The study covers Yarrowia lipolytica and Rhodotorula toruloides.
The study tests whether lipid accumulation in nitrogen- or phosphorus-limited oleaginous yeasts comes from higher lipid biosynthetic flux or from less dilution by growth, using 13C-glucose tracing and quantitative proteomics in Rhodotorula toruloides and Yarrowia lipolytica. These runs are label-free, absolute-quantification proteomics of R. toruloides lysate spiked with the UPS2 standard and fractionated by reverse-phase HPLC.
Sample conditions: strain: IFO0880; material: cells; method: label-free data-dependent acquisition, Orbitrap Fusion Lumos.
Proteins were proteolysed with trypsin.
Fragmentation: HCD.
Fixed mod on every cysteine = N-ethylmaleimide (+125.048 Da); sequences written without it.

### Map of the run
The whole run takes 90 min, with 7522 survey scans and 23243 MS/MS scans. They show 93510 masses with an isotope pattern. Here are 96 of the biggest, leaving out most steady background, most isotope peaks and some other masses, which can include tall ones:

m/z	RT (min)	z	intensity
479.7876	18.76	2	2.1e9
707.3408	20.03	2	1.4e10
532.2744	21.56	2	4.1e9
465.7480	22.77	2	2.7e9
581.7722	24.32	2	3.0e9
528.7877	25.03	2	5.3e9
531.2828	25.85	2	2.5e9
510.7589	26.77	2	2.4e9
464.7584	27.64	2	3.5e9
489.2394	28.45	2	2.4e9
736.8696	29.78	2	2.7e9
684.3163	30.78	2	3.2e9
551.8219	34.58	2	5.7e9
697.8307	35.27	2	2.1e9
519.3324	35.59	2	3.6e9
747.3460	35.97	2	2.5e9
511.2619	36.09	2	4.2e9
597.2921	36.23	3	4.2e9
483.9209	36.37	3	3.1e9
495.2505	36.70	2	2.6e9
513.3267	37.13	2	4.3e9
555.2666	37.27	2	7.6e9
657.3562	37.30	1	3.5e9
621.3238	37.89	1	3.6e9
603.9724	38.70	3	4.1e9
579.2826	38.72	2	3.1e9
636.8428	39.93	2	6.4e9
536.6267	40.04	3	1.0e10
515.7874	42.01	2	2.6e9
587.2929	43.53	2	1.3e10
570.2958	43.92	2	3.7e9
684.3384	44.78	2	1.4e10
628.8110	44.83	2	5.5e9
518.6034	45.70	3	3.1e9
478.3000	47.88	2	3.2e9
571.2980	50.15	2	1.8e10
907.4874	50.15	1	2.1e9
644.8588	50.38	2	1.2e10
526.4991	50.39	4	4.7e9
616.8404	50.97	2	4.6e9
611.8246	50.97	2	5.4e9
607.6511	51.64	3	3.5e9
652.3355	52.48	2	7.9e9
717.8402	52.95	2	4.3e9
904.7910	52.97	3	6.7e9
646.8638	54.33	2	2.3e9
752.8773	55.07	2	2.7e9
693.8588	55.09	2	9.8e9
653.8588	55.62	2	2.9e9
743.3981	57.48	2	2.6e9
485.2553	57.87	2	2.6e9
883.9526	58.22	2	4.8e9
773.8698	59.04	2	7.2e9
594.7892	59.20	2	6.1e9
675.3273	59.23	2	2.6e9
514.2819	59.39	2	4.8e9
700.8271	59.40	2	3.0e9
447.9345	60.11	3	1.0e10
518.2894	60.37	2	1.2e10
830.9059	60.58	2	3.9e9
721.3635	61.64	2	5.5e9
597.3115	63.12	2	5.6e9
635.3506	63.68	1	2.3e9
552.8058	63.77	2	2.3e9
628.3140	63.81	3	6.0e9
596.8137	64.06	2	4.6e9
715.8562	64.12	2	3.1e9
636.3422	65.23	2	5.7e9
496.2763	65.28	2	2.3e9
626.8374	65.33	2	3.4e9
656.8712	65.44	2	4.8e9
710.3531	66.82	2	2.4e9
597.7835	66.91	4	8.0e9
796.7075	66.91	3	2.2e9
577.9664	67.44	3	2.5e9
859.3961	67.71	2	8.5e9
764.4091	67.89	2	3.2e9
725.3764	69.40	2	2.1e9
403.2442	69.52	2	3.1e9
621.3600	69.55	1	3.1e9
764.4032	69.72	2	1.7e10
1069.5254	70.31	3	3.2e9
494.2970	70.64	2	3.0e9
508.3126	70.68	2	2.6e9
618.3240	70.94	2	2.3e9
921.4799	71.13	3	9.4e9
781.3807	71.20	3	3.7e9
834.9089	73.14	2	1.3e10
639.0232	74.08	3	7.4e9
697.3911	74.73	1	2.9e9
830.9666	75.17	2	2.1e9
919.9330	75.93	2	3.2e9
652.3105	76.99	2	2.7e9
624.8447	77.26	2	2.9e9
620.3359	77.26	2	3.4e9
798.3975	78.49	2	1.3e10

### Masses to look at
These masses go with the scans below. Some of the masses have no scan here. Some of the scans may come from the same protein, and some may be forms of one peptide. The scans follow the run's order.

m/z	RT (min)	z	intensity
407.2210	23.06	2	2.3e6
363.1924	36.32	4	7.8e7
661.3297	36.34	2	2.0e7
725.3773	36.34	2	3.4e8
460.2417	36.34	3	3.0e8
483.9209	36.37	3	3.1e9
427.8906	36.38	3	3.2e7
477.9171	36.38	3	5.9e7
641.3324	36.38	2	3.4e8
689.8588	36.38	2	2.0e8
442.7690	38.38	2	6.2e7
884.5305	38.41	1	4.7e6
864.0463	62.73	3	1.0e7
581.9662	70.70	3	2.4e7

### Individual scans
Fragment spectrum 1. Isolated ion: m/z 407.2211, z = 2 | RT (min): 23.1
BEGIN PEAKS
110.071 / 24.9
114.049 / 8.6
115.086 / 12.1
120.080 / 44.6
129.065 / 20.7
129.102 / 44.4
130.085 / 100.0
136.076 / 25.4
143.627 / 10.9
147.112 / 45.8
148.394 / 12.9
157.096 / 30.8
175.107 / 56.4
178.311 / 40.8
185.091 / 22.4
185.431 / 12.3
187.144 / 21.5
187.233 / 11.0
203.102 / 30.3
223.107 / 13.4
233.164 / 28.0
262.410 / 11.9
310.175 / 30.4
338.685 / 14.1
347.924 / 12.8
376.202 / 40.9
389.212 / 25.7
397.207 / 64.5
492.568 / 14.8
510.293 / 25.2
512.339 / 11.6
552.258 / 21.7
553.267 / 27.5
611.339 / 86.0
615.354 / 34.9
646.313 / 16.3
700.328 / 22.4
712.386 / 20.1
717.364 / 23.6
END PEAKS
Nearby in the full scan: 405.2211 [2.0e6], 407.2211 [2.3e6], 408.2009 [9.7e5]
What each peak is:
  147.112 y1 +K
  310.175 y2 +Y
  397.207 y3 +S
  510.293 y4 +I
  611.339 y5 +T
  712.386 y6 +T
  203.102 b2 +TT
  129.102 y1-H2O
  130.085 y1-NH3
  185.091 b2-H2O
  175.107 a2
  136.076 Y immonium
Call: TTTISYK (confidence 99%)
Protein: Laccase (AAT19DRAFT_9364, A0A2T0A206)

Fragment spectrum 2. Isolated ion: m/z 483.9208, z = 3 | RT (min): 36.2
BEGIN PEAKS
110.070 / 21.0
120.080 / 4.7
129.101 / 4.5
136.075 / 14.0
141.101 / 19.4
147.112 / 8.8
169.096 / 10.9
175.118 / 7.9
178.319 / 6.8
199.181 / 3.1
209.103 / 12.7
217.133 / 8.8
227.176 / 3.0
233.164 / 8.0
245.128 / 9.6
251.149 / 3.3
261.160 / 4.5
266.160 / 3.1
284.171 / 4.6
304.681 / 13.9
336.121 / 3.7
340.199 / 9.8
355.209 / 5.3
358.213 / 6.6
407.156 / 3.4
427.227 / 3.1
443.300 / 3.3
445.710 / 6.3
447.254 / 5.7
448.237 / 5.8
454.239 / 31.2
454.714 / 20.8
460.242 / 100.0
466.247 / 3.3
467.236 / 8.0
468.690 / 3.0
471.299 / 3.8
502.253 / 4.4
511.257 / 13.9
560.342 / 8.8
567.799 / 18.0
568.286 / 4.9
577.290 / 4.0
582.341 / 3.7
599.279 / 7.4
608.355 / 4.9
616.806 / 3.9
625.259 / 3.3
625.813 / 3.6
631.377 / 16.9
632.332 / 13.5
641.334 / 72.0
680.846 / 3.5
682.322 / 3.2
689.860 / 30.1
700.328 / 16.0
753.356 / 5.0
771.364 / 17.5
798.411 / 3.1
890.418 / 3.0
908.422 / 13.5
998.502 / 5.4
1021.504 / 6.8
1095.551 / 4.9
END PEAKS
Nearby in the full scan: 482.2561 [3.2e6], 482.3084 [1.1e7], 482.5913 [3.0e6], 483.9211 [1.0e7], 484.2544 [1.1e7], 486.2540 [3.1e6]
What each peak is:
  147.112 y1 +K
  284.171 y2 +H
  355.209 y3 +A
  599.279 y5 +DE
  700.328 y6 +T
  771.364 y7 +A
  908.422 y8 +H
  454.714 y8++
  1021.504 y9 +I
  511.257 y9++
  567.799 y10++ +I
  641.334 y11++ +F
  689.860 y12++ +P
  460.242 y12+++
  169.096 b2 +AP
  340.199 b6++
  1095.551 b10
  129.101 y1-H2O
  266.160 y2-H2O
  682.322 y6-H2O
  753.356 y7-H2O
  890.418 y8-H2O
  445.710 y8-H2O++
  502.253 y9-H2O++
  632.332 y11-H2O++
  141.101 a2
  199.181 internal II-CO
  209.103 internal HA
  217.133 internal PF-CO
  227.176 internal II
  233.164 internal FI-CO
  245.128 internal PF
  251.149 internal IH
  261.160 internal FI
  358.213 internal PFI
  471.299 internal PFII
  608.355 internal PFIIH
  110.070 H immonium
  120.080 F immonium
Call: APFIIHATDEAHK (confidence 99%)
Protein: Laccase (AAT19DRAFT_9364, A0A2T0A206)

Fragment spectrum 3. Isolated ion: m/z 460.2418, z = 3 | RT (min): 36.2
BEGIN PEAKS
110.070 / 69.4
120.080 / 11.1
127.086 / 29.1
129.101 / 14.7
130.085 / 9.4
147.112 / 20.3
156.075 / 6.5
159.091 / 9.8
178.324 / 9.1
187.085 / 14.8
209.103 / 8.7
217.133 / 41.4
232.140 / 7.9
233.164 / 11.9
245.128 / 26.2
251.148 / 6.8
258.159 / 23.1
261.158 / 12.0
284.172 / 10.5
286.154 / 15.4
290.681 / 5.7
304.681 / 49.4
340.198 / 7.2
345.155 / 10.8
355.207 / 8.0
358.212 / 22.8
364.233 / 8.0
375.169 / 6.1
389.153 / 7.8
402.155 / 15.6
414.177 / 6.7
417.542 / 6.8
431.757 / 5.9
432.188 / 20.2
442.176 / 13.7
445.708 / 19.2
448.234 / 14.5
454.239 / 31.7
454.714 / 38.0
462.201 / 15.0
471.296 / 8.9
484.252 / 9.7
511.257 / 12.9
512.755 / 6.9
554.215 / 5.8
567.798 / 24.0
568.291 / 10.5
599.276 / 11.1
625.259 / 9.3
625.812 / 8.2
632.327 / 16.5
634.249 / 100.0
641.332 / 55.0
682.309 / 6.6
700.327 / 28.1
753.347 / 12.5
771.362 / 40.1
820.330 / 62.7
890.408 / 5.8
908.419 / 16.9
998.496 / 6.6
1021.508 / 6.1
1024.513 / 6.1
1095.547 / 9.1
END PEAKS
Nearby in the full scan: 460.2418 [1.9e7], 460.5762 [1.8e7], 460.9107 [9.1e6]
Against scan 2, this peptide measures about 71.04 Da lighter. The two peak together, so the shorter may have broken off the longer in the ion source. Recurring here: that scan's y6, y7, y8, y8++, y9, y9++, y10++ and y11++. Moved by the same mass, divided by the ion's charge: scan 2's b6++ to 304.681 (b5++ here), b10 to 1024.513 (b9 here).
What each peak is:
  147.112 y1 +K
  284.172 y2 +H
  355.207 y3 +A
  484.252 y4 +E
  599.276 y5 +D
  700.327 y6 +T
  771.362 y7 +A
  908.419 y8 +H
  454.714 y8++
  1021.508 y9 +I
  511.257 y9++
  567.798 y10++ +I
  641.332 y11++ +F
  245.128 b2 +PF
  358.212 b3 +I
  471.296 b4 +I
  304.681 b5++ +H
  340.198 b6++ +A
  448.234 b8++ +TD
  1024.513 b9 +E
  512.755 b9++
  1095.547 b10 +A
  129.101 y1-H2O
  130.085 y1-NH3
  682.309 y6-H2O
  753.347 y7-H2O
  890.408 y8-H2O
  445.708 y8-H2O++
  632.327 y11-H2O++
  217.133 a2
  454.239 precursor-H2O+++
  209.103 internal HA
  233.164 internal FI-CO
  251.148 internal IH
  261.158 internal FI
  364.233 internal IIH
  110.070 H immonium
  120.080 F immonium
Call: PFIIHATDEAHK (confidence 99%)
Protein: Laccase (AAT19DRAFT_9364, A0A2T0A206)

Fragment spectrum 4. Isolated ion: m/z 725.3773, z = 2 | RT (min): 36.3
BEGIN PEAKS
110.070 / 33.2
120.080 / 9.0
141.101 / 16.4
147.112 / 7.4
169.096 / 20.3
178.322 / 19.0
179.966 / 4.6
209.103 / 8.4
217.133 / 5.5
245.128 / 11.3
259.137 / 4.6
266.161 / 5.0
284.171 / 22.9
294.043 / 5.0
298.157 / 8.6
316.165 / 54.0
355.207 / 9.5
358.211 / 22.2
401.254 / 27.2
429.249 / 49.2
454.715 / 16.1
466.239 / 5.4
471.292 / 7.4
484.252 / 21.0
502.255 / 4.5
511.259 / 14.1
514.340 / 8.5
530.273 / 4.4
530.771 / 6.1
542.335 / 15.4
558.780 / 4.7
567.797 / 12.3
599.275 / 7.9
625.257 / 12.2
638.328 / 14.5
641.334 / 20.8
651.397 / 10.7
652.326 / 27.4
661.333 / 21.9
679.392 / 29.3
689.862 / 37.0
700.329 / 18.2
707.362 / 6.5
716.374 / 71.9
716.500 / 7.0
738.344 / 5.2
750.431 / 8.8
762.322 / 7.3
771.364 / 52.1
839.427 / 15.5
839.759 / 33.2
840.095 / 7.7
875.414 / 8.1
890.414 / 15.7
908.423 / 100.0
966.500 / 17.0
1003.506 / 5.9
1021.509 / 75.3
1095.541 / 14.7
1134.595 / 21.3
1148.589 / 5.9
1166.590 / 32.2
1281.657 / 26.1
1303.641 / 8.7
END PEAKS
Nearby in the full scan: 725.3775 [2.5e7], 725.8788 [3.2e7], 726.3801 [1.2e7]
Same neutral mass as scan 2, in a different charge state and at about the same time. Shared peaks include that scan's y7, y8, y8++, y9, y9++, y10++, y11++ and y12++.
What each peak is:
  147.112 y1 +K
  284.171 y2 +H
  355.207 y3 +A
  484.252 y4 +E
  599.275 y5 +D
  700.329 y6 +T
  771.364 y7 +A
  908.423 y8 +H
  454.715 y8++
  1021.509 y9 +I
  511.259 y9++
  1134.595 y10 +I
  567.797 y10++
  1281.657 y11 +F
  641.334 y11++
  689.862 y12++ +P
  169.096 b2 +AP
  316.165 b3 +F
  429.249 b4 +I
  542.335 b5 +I
  679.392 b6 +H
  750.431 b7 +A
  966.500 b9 +TD
  1095.541 b10 +E
  1166.590 b11 +A
  1303.641 b12 +H
  652.326 b12++
  266.161 y2-H2O
  466.239 y4-H2O
  890.414 y8-H2O
  1003.506 y9-H2O
  502.255 y9-H2O++
  298.157 b3-H2O
  1148.589 b11-H2O
  141.101 a2
  401.254 a4
  514.340 a5
  651.397 a6
  716.374 precursor-H2O++
  209.103 internal HA
  217.133 internal PF-CO
  245.128 internal PF
  358.211 internal PFI
  110.070 H immonium
  120.080 F immonium
Call: APFIIHATDEAHK (confidence 99%)
Protein: Laccase (AAT19DRAFT_9364, A0A2T0A206)

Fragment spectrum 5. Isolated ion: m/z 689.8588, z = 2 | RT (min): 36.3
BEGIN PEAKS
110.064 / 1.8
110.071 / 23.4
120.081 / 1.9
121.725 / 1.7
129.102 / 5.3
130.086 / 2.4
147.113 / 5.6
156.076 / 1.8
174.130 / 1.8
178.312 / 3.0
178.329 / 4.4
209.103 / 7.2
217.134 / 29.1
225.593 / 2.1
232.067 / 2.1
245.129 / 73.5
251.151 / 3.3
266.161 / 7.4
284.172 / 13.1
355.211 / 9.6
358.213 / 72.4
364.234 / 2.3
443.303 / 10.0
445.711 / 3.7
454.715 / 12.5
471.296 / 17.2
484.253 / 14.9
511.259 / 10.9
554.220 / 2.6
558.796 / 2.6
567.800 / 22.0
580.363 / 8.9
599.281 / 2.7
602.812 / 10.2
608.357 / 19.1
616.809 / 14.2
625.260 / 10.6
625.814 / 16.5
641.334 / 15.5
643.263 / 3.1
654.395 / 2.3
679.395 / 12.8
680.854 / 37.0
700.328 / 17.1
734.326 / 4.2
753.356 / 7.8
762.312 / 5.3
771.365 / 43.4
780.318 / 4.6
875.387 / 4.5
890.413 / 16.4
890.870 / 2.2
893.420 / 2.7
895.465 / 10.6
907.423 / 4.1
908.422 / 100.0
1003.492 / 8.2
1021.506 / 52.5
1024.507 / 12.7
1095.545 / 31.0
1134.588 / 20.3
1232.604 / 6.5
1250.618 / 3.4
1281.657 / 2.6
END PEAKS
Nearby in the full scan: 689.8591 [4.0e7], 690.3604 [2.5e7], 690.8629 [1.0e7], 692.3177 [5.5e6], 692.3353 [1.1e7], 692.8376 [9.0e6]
The same neutral mass as scan 3, in a different charge state and at about the same time. Shared peaks include scan 3's y6, y7, y8, y8++, y9, y9++, y10++ and y11++.
What each peak is:
  147.113 y1 +K
  284.172 y2 +H
  355.211 y3 +A
  484.253 y4 +E
  599.281 y5 +D
  700.328 y6 +T
  771.365 y7 +A
  908.422 y8 +H
  454.715 y8++
  1021.506 y9 +I
  511.259 y9++
  1134.588 y10 +I
  567.800 y10++
  1281.657 y11 +F
  641.334 y11++
  245.129 b2 +PF
  358.213 b3 +I
  471.296 b4 +I
  608.357 b5 +H
  679.395 b6 +A
  895.465 b8 +TD
  1024.507 b9 +E
  1095.545 b10 +A
  1232.604 b11 +H
  616.809 b11++
  129.102 y1-H2O
  130.086 y1-NH3
  266.161 y2-H2O
  753.356 y7-H2O
  890.413 y8-H2O
  445.711 y8-H2O++
  1003.492 y9-H2O
  558.796 y10-H2O++
  217.134 a2
  443.303 a4
  580.363 a5
  680.854 precursor-H2O++
  209.103 internal HA
  251.151 internal IH
  364.234 internal IIH
  110.071 H immonium
  120.081 F immonium
Call: PFIIHATDEAHK (confidence 99%)
Protein: Laccase (AAT19DRAFT_9364, A0A2T0A206)

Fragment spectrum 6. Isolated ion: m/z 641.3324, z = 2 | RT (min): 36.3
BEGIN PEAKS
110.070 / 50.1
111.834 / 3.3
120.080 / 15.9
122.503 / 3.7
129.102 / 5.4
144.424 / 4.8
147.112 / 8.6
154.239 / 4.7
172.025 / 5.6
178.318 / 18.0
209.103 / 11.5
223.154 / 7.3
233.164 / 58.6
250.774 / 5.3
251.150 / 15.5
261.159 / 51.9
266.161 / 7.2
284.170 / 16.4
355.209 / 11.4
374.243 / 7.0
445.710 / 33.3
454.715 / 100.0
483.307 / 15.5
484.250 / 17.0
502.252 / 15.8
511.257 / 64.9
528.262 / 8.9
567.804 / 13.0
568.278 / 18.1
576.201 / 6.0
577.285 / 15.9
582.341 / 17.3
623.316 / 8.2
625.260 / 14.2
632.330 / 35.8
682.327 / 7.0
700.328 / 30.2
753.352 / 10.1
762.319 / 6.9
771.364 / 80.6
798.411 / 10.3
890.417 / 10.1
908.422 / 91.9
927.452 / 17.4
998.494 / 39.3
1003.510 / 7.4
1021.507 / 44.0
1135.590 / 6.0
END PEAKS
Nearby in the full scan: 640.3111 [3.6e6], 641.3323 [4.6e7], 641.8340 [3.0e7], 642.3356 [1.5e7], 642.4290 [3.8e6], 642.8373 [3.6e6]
Relative to scan 5, this peptide measures about 97.05 Da lighter. The two peak together, so the shorter may have broken off the longer in the ion source. Shared peaks include scan 5's y4, y6, y7, y8, y8++, y9, y9++ and y10++. Shifted by that mass: scan 5's b3 to 261.159 (b2 here), b4 to 374.243 (b3 here), b6 to 582.341 (b5 here), b8 to 798.411 (b7 here), b9 to 927.452 (b8 here).
What each peak is:
  147.112 y1 +K
  284.170 y2 +H
  355.209 y3 +A
  484.250 y4 +E
  700.328 y6 +TD
  771.364 y7 +A
  908.422 y8 +H
  454.715 y8++
  1021.507 y9 +I
  511.257 y9++
  567.804 y10++ +I
  261.159 b2 +FI
  374.243 b3 +I
  582.341 b5 +HA
  798.411 b7 +TD
  927.452 b8 +E
  998.494 b9 +A
  568.278 b10++ +H
  129.102 y1-H2O
  266.161 y2-H2O
  753.352 y7-H2O
  890.417 y8-H2O
  445.710 y8-H2O++
  1003.510 y9-H2O
  502.252 y9-H2O++
  233.164 a2
  632.330 precursor-H2O++
  209.103 internal HA
  223.154 internal IH-CO
  251.150 internal IH
  110.070 H immonium
  120.080 F immonium
Call: FIIHATDEAHK (confidence 99%)
Protein: Laccase (AAT19DRAFT_9364, A0A2T0A206)

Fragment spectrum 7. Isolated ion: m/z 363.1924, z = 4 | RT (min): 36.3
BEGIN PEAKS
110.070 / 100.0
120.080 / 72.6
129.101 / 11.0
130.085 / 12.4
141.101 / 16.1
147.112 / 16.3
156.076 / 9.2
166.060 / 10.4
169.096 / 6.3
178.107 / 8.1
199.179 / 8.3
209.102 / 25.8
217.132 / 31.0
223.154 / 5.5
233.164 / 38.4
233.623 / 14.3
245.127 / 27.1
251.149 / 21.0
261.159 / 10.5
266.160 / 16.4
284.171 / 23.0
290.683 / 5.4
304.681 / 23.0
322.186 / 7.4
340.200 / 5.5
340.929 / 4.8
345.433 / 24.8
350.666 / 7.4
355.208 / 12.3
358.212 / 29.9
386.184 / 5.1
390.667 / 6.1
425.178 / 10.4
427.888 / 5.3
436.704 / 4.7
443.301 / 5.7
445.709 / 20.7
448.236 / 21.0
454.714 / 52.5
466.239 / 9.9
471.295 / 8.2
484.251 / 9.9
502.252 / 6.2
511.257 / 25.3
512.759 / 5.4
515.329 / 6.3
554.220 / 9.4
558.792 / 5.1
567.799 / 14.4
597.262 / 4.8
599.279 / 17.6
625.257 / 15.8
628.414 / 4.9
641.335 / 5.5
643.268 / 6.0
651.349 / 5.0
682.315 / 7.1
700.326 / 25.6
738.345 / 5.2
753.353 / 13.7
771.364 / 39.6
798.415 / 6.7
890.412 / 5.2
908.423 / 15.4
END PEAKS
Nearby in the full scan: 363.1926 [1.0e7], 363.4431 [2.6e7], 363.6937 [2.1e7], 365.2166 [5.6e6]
Same neutral mass as scan 2, at another charge and at about the same time. Recurring here: that scan's y5, y6, y7, y8, y8++, y9++, y10++ and y11++.
What each peak is:
  147.112 y1 +K
  284.171 y2 +H
  355.208 y3 +A
  178.107 y3++
  484.251 y4 +E
  599.279 y5 +D
  700.326 y6 +T
  350.666 y6++
  771.364 y7 +A
  386.184 y7++
  908.423 y8 +H
  454.714 y8++
  511.257 y9++ +I
  567.799 y10++ +I
  641.335 y11++ +F
  427.888 y11+++
  345.433 y12++++ +P
  169.096 b2 +AP
  340.200 b6++
  129.101 y1-H2O
  130.085 y1-NH3
  266.160 y2-H2O
  466.239 y4-H2O
  233.623 y4-H2O++
  682.315 y6-H2O
  753.353 y7-H2O
  890.412 y8-H2O
  445.709 y8-H2O++
  502.252 y9-H2O++
  558.792 y10-H2O++
  141.101 a2
  209.102 internal HA
  217.132 internal PF-CO
  223.154 internal IH-CO
  233.164 internal FI-CO
  245.127 internal PF
  251.149 internal IH
  261.159 internal FI
  322.186 internal IHA
  358.212 internal PFI
  425.178 internal HATD
  471.295 internal PFII
  110.070 H immonium
  120.080 F immonium
Call: APFIIHATDEAHK (confidence 99%)
Protein: Laccase (AAT19DRAFT_9364, A0A2T0A206)

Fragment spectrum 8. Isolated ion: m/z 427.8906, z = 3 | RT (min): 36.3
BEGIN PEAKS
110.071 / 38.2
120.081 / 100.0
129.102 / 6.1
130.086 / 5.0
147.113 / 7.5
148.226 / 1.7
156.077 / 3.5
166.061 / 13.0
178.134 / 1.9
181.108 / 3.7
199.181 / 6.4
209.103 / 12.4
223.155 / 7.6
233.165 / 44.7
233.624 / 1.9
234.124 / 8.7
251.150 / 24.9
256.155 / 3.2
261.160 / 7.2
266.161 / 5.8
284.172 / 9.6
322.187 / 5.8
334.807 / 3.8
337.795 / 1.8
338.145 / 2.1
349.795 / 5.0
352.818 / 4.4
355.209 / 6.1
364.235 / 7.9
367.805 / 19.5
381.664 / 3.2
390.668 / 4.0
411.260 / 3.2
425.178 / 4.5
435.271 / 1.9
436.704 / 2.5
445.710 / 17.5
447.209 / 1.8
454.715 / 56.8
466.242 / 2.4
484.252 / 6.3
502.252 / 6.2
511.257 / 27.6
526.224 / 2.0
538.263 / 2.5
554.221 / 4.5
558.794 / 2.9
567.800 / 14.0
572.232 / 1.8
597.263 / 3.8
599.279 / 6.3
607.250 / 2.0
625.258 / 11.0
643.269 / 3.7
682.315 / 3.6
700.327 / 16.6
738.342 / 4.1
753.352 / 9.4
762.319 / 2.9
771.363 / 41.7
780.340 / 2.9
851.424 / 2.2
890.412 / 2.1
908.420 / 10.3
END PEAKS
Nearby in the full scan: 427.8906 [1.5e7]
Same neutral mass as scan 6, at another charge and at about the same time. Shared peaks include that scan's y3, y4, y6, y7, y8, y8++, y9++ and y10++.
What each peak is:
  147.113 y1 +K
  284.172 y2 +H
  355.209 y3 +A
  484.252 y4 +E
  599.279 y5 +D
  700.327 y6 +T
  771.363 y7 +A
  908.420 y8 +H
  454.715 y8++
  511.257 y9++ +I
  567.800 y10++ +I
  261.160 b2 +FI
  256.155 b4++ +IH
  129.102 y1-H2O
  130.086 y1-NH3
  266.161 y2-H2O
  466.242 y4-H2O
  233.624 y4-H2O++
  682.315 y6-H2O
  753.352 y7-H2O
  890.412 y8-H2O
  445.710 y8-H2O++
  502.252 y9-H2O++
  558.794 y10-H2O++
  233.165 a2
  181.108 internal HA-CO
  209.103 internal HA
  223.155 internal IH-CO
  251.150 internal IH
  322.187 internal IHA
  338.145 internal EAH
  364.235 internal IIH
  425.178 internal HATD
  435.271 internal IIHA
  110.071 H immonium
  120.081 F immonium
Call: FIIHATDEAHK (confidence 99%)
Protein: Laccase (AAT19DRAFT_9364, A0A2T0A206)

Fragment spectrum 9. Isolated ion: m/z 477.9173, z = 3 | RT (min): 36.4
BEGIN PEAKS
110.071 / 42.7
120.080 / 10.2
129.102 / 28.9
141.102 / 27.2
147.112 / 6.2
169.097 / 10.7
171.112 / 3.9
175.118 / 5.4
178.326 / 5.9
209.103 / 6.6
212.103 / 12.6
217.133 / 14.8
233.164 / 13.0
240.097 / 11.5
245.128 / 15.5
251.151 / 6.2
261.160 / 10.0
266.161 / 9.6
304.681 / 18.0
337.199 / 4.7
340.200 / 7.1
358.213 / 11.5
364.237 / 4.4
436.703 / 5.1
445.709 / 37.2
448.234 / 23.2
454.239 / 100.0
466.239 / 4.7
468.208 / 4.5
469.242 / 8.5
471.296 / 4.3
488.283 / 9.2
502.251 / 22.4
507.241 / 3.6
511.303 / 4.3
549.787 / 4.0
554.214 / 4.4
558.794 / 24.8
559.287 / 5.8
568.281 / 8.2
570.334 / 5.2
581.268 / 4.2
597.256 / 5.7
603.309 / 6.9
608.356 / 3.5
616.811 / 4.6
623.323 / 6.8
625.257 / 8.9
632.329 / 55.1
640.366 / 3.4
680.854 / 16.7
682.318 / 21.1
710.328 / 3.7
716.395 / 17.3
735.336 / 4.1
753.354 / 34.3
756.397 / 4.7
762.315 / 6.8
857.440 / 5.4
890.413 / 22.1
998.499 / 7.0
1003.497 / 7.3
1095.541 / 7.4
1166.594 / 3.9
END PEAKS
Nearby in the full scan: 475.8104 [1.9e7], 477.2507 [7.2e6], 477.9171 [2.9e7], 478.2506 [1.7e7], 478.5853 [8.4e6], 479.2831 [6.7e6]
What each peak is: no ion series assigned
Call: no confident match

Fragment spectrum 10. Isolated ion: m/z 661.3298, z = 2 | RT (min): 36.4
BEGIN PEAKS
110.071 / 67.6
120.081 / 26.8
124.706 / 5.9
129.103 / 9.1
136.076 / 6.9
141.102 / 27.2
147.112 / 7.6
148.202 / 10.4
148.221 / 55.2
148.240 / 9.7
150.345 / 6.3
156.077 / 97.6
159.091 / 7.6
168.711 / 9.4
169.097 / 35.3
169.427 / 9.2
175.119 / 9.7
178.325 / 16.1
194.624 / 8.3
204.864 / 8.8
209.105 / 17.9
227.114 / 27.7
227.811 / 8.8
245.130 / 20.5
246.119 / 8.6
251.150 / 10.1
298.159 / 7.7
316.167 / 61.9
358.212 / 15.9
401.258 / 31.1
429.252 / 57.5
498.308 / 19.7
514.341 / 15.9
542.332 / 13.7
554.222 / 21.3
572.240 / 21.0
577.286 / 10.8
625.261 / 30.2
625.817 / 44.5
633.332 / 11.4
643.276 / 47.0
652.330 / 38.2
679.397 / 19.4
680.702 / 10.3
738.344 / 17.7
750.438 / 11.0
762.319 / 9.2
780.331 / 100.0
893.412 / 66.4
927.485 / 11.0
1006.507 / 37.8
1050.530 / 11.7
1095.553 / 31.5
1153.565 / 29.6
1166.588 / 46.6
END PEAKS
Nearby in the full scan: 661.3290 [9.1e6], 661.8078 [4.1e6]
Relative to scan 4, this peptide measures about 128.10 Da lighter. The two peak together, so the shorter may have broken off the longer in the ion source. Recurring here: scan 4's b2, b3, b4, b5, b6, b7, b10 and b11. Moved by the same mass: that scan's y2 to 156.077 (y1 here), y3 to 227.114 (y2 here), y6 to 572.240 (y5 here), y7 to 643.276 (y6 here), y8 to 780.331 (y7 here).
What each peak is:
  156.077 y1 +H
  227.114 y2 +A
  572.240 y5 +TDE
  643.276 y6 +A
  780.331 y7 +H
  893.412 y8 +I
  1006.507 y9 +I
  1153.565 y10 +F
  577.286 y10++
  625.817 y11++ +P
  169.097 b2 +AP
  316.167 b3 +F
  429.252 b4 +I
  542.332 b5 +I
  679.397 b6 +H
  750.438 b7 +A
  1095.553 b10 +TDE
  1166.588 b11 +A
  209.105 y2-H2O
  554.222 y5-H2O
  625.261 y6-H2O
  762.319 y7-H2O
  298.159 b3-H2O
  141.102 a2
  401.258 a4
  514.341 a5
  652.330 precursor-H2O++
  245.130 internal PF
  251.150 internal IH
  358.212 internal PFI
  110.071 H immonium
  120.081 F immonium
Call: APFIIHATDEAH (confidence 99%)
Protein: Laccase (AAT19DRAFT_9364, A0A2T0A206)

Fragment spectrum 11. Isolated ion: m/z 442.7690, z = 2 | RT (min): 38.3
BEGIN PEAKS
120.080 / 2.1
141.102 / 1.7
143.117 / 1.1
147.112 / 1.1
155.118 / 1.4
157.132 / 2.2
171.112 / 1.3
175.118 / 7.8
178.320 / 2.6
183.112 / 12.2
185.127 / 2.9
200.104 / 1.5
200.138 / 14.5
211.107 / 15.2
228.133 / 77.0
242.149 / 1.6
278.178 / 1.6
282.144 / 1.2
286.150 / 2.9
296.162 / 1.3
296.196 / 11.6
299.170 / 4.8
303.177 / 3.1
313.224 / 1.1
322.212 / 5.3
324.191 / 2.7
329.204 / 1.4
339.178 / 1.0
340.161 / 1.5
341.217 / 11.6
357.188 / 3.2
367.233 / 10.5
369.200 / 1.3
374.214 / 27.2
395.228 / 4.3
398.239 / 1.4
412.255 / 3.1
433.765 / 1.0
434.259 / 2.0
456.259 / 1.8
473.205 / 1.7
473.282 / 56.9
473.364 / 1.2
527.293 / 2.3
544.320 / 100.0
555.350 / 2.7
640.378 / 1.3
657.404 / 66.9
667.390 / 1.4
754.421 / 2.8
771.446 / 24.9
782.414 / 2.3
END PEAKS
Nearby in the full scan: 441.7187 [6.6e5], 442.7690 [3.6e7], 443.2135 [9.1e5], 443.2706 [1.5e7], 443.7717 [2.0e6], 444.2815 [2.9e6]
What each peak is:
  175.118 y1 +R
  303.177 y2 +Q
  374.214 y3 +A
  473.282 y4 +V
  544.320 y5 +A
  657.404 y6 +I
  329.204 y6++
  771.446 y7 +N
  228.133 b2 +LN
  341.217 b3 +I
  412.255 b4 +A
  286.150 y2-NH3
  357.188 y3-NH3
  456.259 y4-NH3
  527.293 y5-NH3
  640.378 y6-NH3
  754.421 y7-NH3
  211.107 b2-NH3
  324.191 b3-NH3
  395.228 b4-NH3
  200.138 a2
  313.224 a3
  433.765 precursor-H2O++
  434.259 precursor-NH3++
  143.117 internal AV-CO
  157.132 internal IA-CO
  171.112 internal AV
  185.127 internal IA
  200.104 internal AQ
  242.149 internal AVA
  299.170 internal NIA
  398.239 internal NIAV
Call: LNIAVAQR (confidence 99%)
Protein: Laccase (AAT19DRAFT_9364, A0A2T0A206)

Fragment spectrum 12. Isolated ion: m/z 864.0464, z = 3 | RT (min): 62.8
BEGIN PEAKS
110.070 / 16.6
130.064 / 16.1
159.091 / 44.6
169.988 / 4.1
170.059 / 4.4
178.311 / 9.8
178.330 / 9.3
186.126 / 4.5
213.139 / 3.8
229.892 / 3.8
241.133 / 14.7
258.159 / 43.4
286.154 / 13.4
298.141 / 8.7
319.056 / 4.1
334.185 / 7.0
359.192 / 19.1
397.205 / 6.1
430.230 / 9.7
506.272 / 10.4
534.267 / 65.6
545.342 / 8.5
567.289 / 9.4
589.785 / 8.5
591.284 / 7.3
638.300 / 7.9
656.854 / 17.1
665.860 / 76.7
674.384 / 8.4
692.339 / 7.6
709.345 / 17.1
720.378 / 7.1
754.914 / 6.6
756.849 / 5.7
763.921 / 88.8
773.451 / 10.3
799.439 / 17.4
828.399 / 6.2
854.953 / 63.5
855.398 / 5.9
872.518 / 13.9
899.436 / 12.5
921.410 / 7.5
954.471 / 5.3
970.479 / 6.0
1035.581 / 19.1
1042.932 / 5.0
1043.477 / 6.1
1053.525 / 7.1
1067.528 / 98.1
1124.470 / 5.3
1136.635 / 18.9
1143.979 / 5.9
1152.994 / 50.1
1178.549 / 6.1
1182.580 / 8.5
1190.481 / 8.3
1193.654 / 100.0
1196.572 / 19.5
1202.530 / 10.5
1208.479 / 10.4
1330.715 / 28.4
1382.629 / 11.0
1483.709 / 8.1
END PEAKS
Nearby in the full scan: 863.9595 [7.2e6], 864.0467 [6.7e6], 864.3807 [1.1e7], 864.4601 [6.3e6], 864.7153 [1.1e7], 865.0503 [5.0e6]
What each peak is:
  359.192 y3 +PDK
  430.230 y4 +A
  567.289 y5 +H
  828.399 y7 +NF
  899.436 y8 +A
  970.479 y9 +A
  1067.528 y10 +P
  534.267 y10++
  1196.572 y11 +E
  1382.629 y12 +W
  1483.709 y13 +T
  921.410 y16++ +EDN
  1124.470 y19++ +YNE
  1152.994 y20++ +G
  1202.530 y21++ +V
  286.154 b2 +WV
  1208.479 b10
  1178.549 y11-H2O
  589.785 y11-H2O++
  1143.979 y20-H2O++
  1190.481 b10-H2O
  258.159 a2
  298.141 internal EPA
  638.300 internal PAANFH
  110.070 H immonium
  159.091 W immonium
Call: WVGYNEEDNTWEPAANFHAPDK (confidence 99%)
Protein: BY PROTMAP: gi|472580654|gb|EMS18438.1| Chromo domain containing protein [Rhodosporidium toruloides NP11] gi|647397141|emb|CDR39941.1| RHTO0S04e12310g1_1 [Rhodosporidium toruloides] (FGENESH: predicted gene_8.484, A0A0K3CIL0)

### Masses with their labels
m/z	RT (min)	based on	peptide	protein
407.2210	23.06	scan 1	TTTISYK	Laccase (A0A2T0A206)
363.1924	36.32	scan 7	APFIIHATDEAHK	Laccase (A0A2T0A206)
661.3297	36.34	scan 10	APFIIHATDEAH	Laccase (A0A2T0A206)
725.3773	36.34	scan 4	APFIIHATDEAHK	Laccase (A0A2T0A206)
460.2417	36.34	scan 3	PFIIHATDEAHK	Laccase (A0A2T0A206)
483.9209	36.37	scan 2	APFIIHATDEAHK	Laccase (A0A2T0A206)
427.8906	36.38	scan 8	FIIHATDEAHK	Laccase (A0A2T0A206)
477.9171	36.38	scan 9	not assigned	-
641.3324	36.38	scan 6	FIIHATDEAHK	Laccase (A0A2T0A206)
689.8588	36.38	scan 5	PFIIHATDEAHK	Laccase (A0A2T0A206)
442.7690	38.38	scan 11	LNIAVAQR	Laccase (A0A2T0A206)
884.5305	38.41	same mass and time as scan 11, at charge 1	LNIAVAQR	Laccase (A0A2T0A206)
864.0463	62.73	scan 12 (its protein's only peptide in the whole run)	WVGYNEEDNTWEPAANFHAPDK	BY PROTMAP: gi|472580654|gb|EMS18438.1| Chromo domain containing protein [Rhodosporidium toruloides NP11] gi|647397141|emb|CDR39941.1| RHTO0S04e12310g1_1 [Rhodosporidium toruloides] (A0A0K3CIL0) (rests on one peptide)
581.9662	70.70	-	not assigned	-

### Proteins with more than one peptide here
- Scans 1, 2, 3, 4, 5, 6, 7, 8, 10 and 11: 6 peptides of Laccase (AAT19DRAFT_9364, A0A2T0A206). These scans cover residues 136-148, 261-268 and 306-312 of its 633 residues.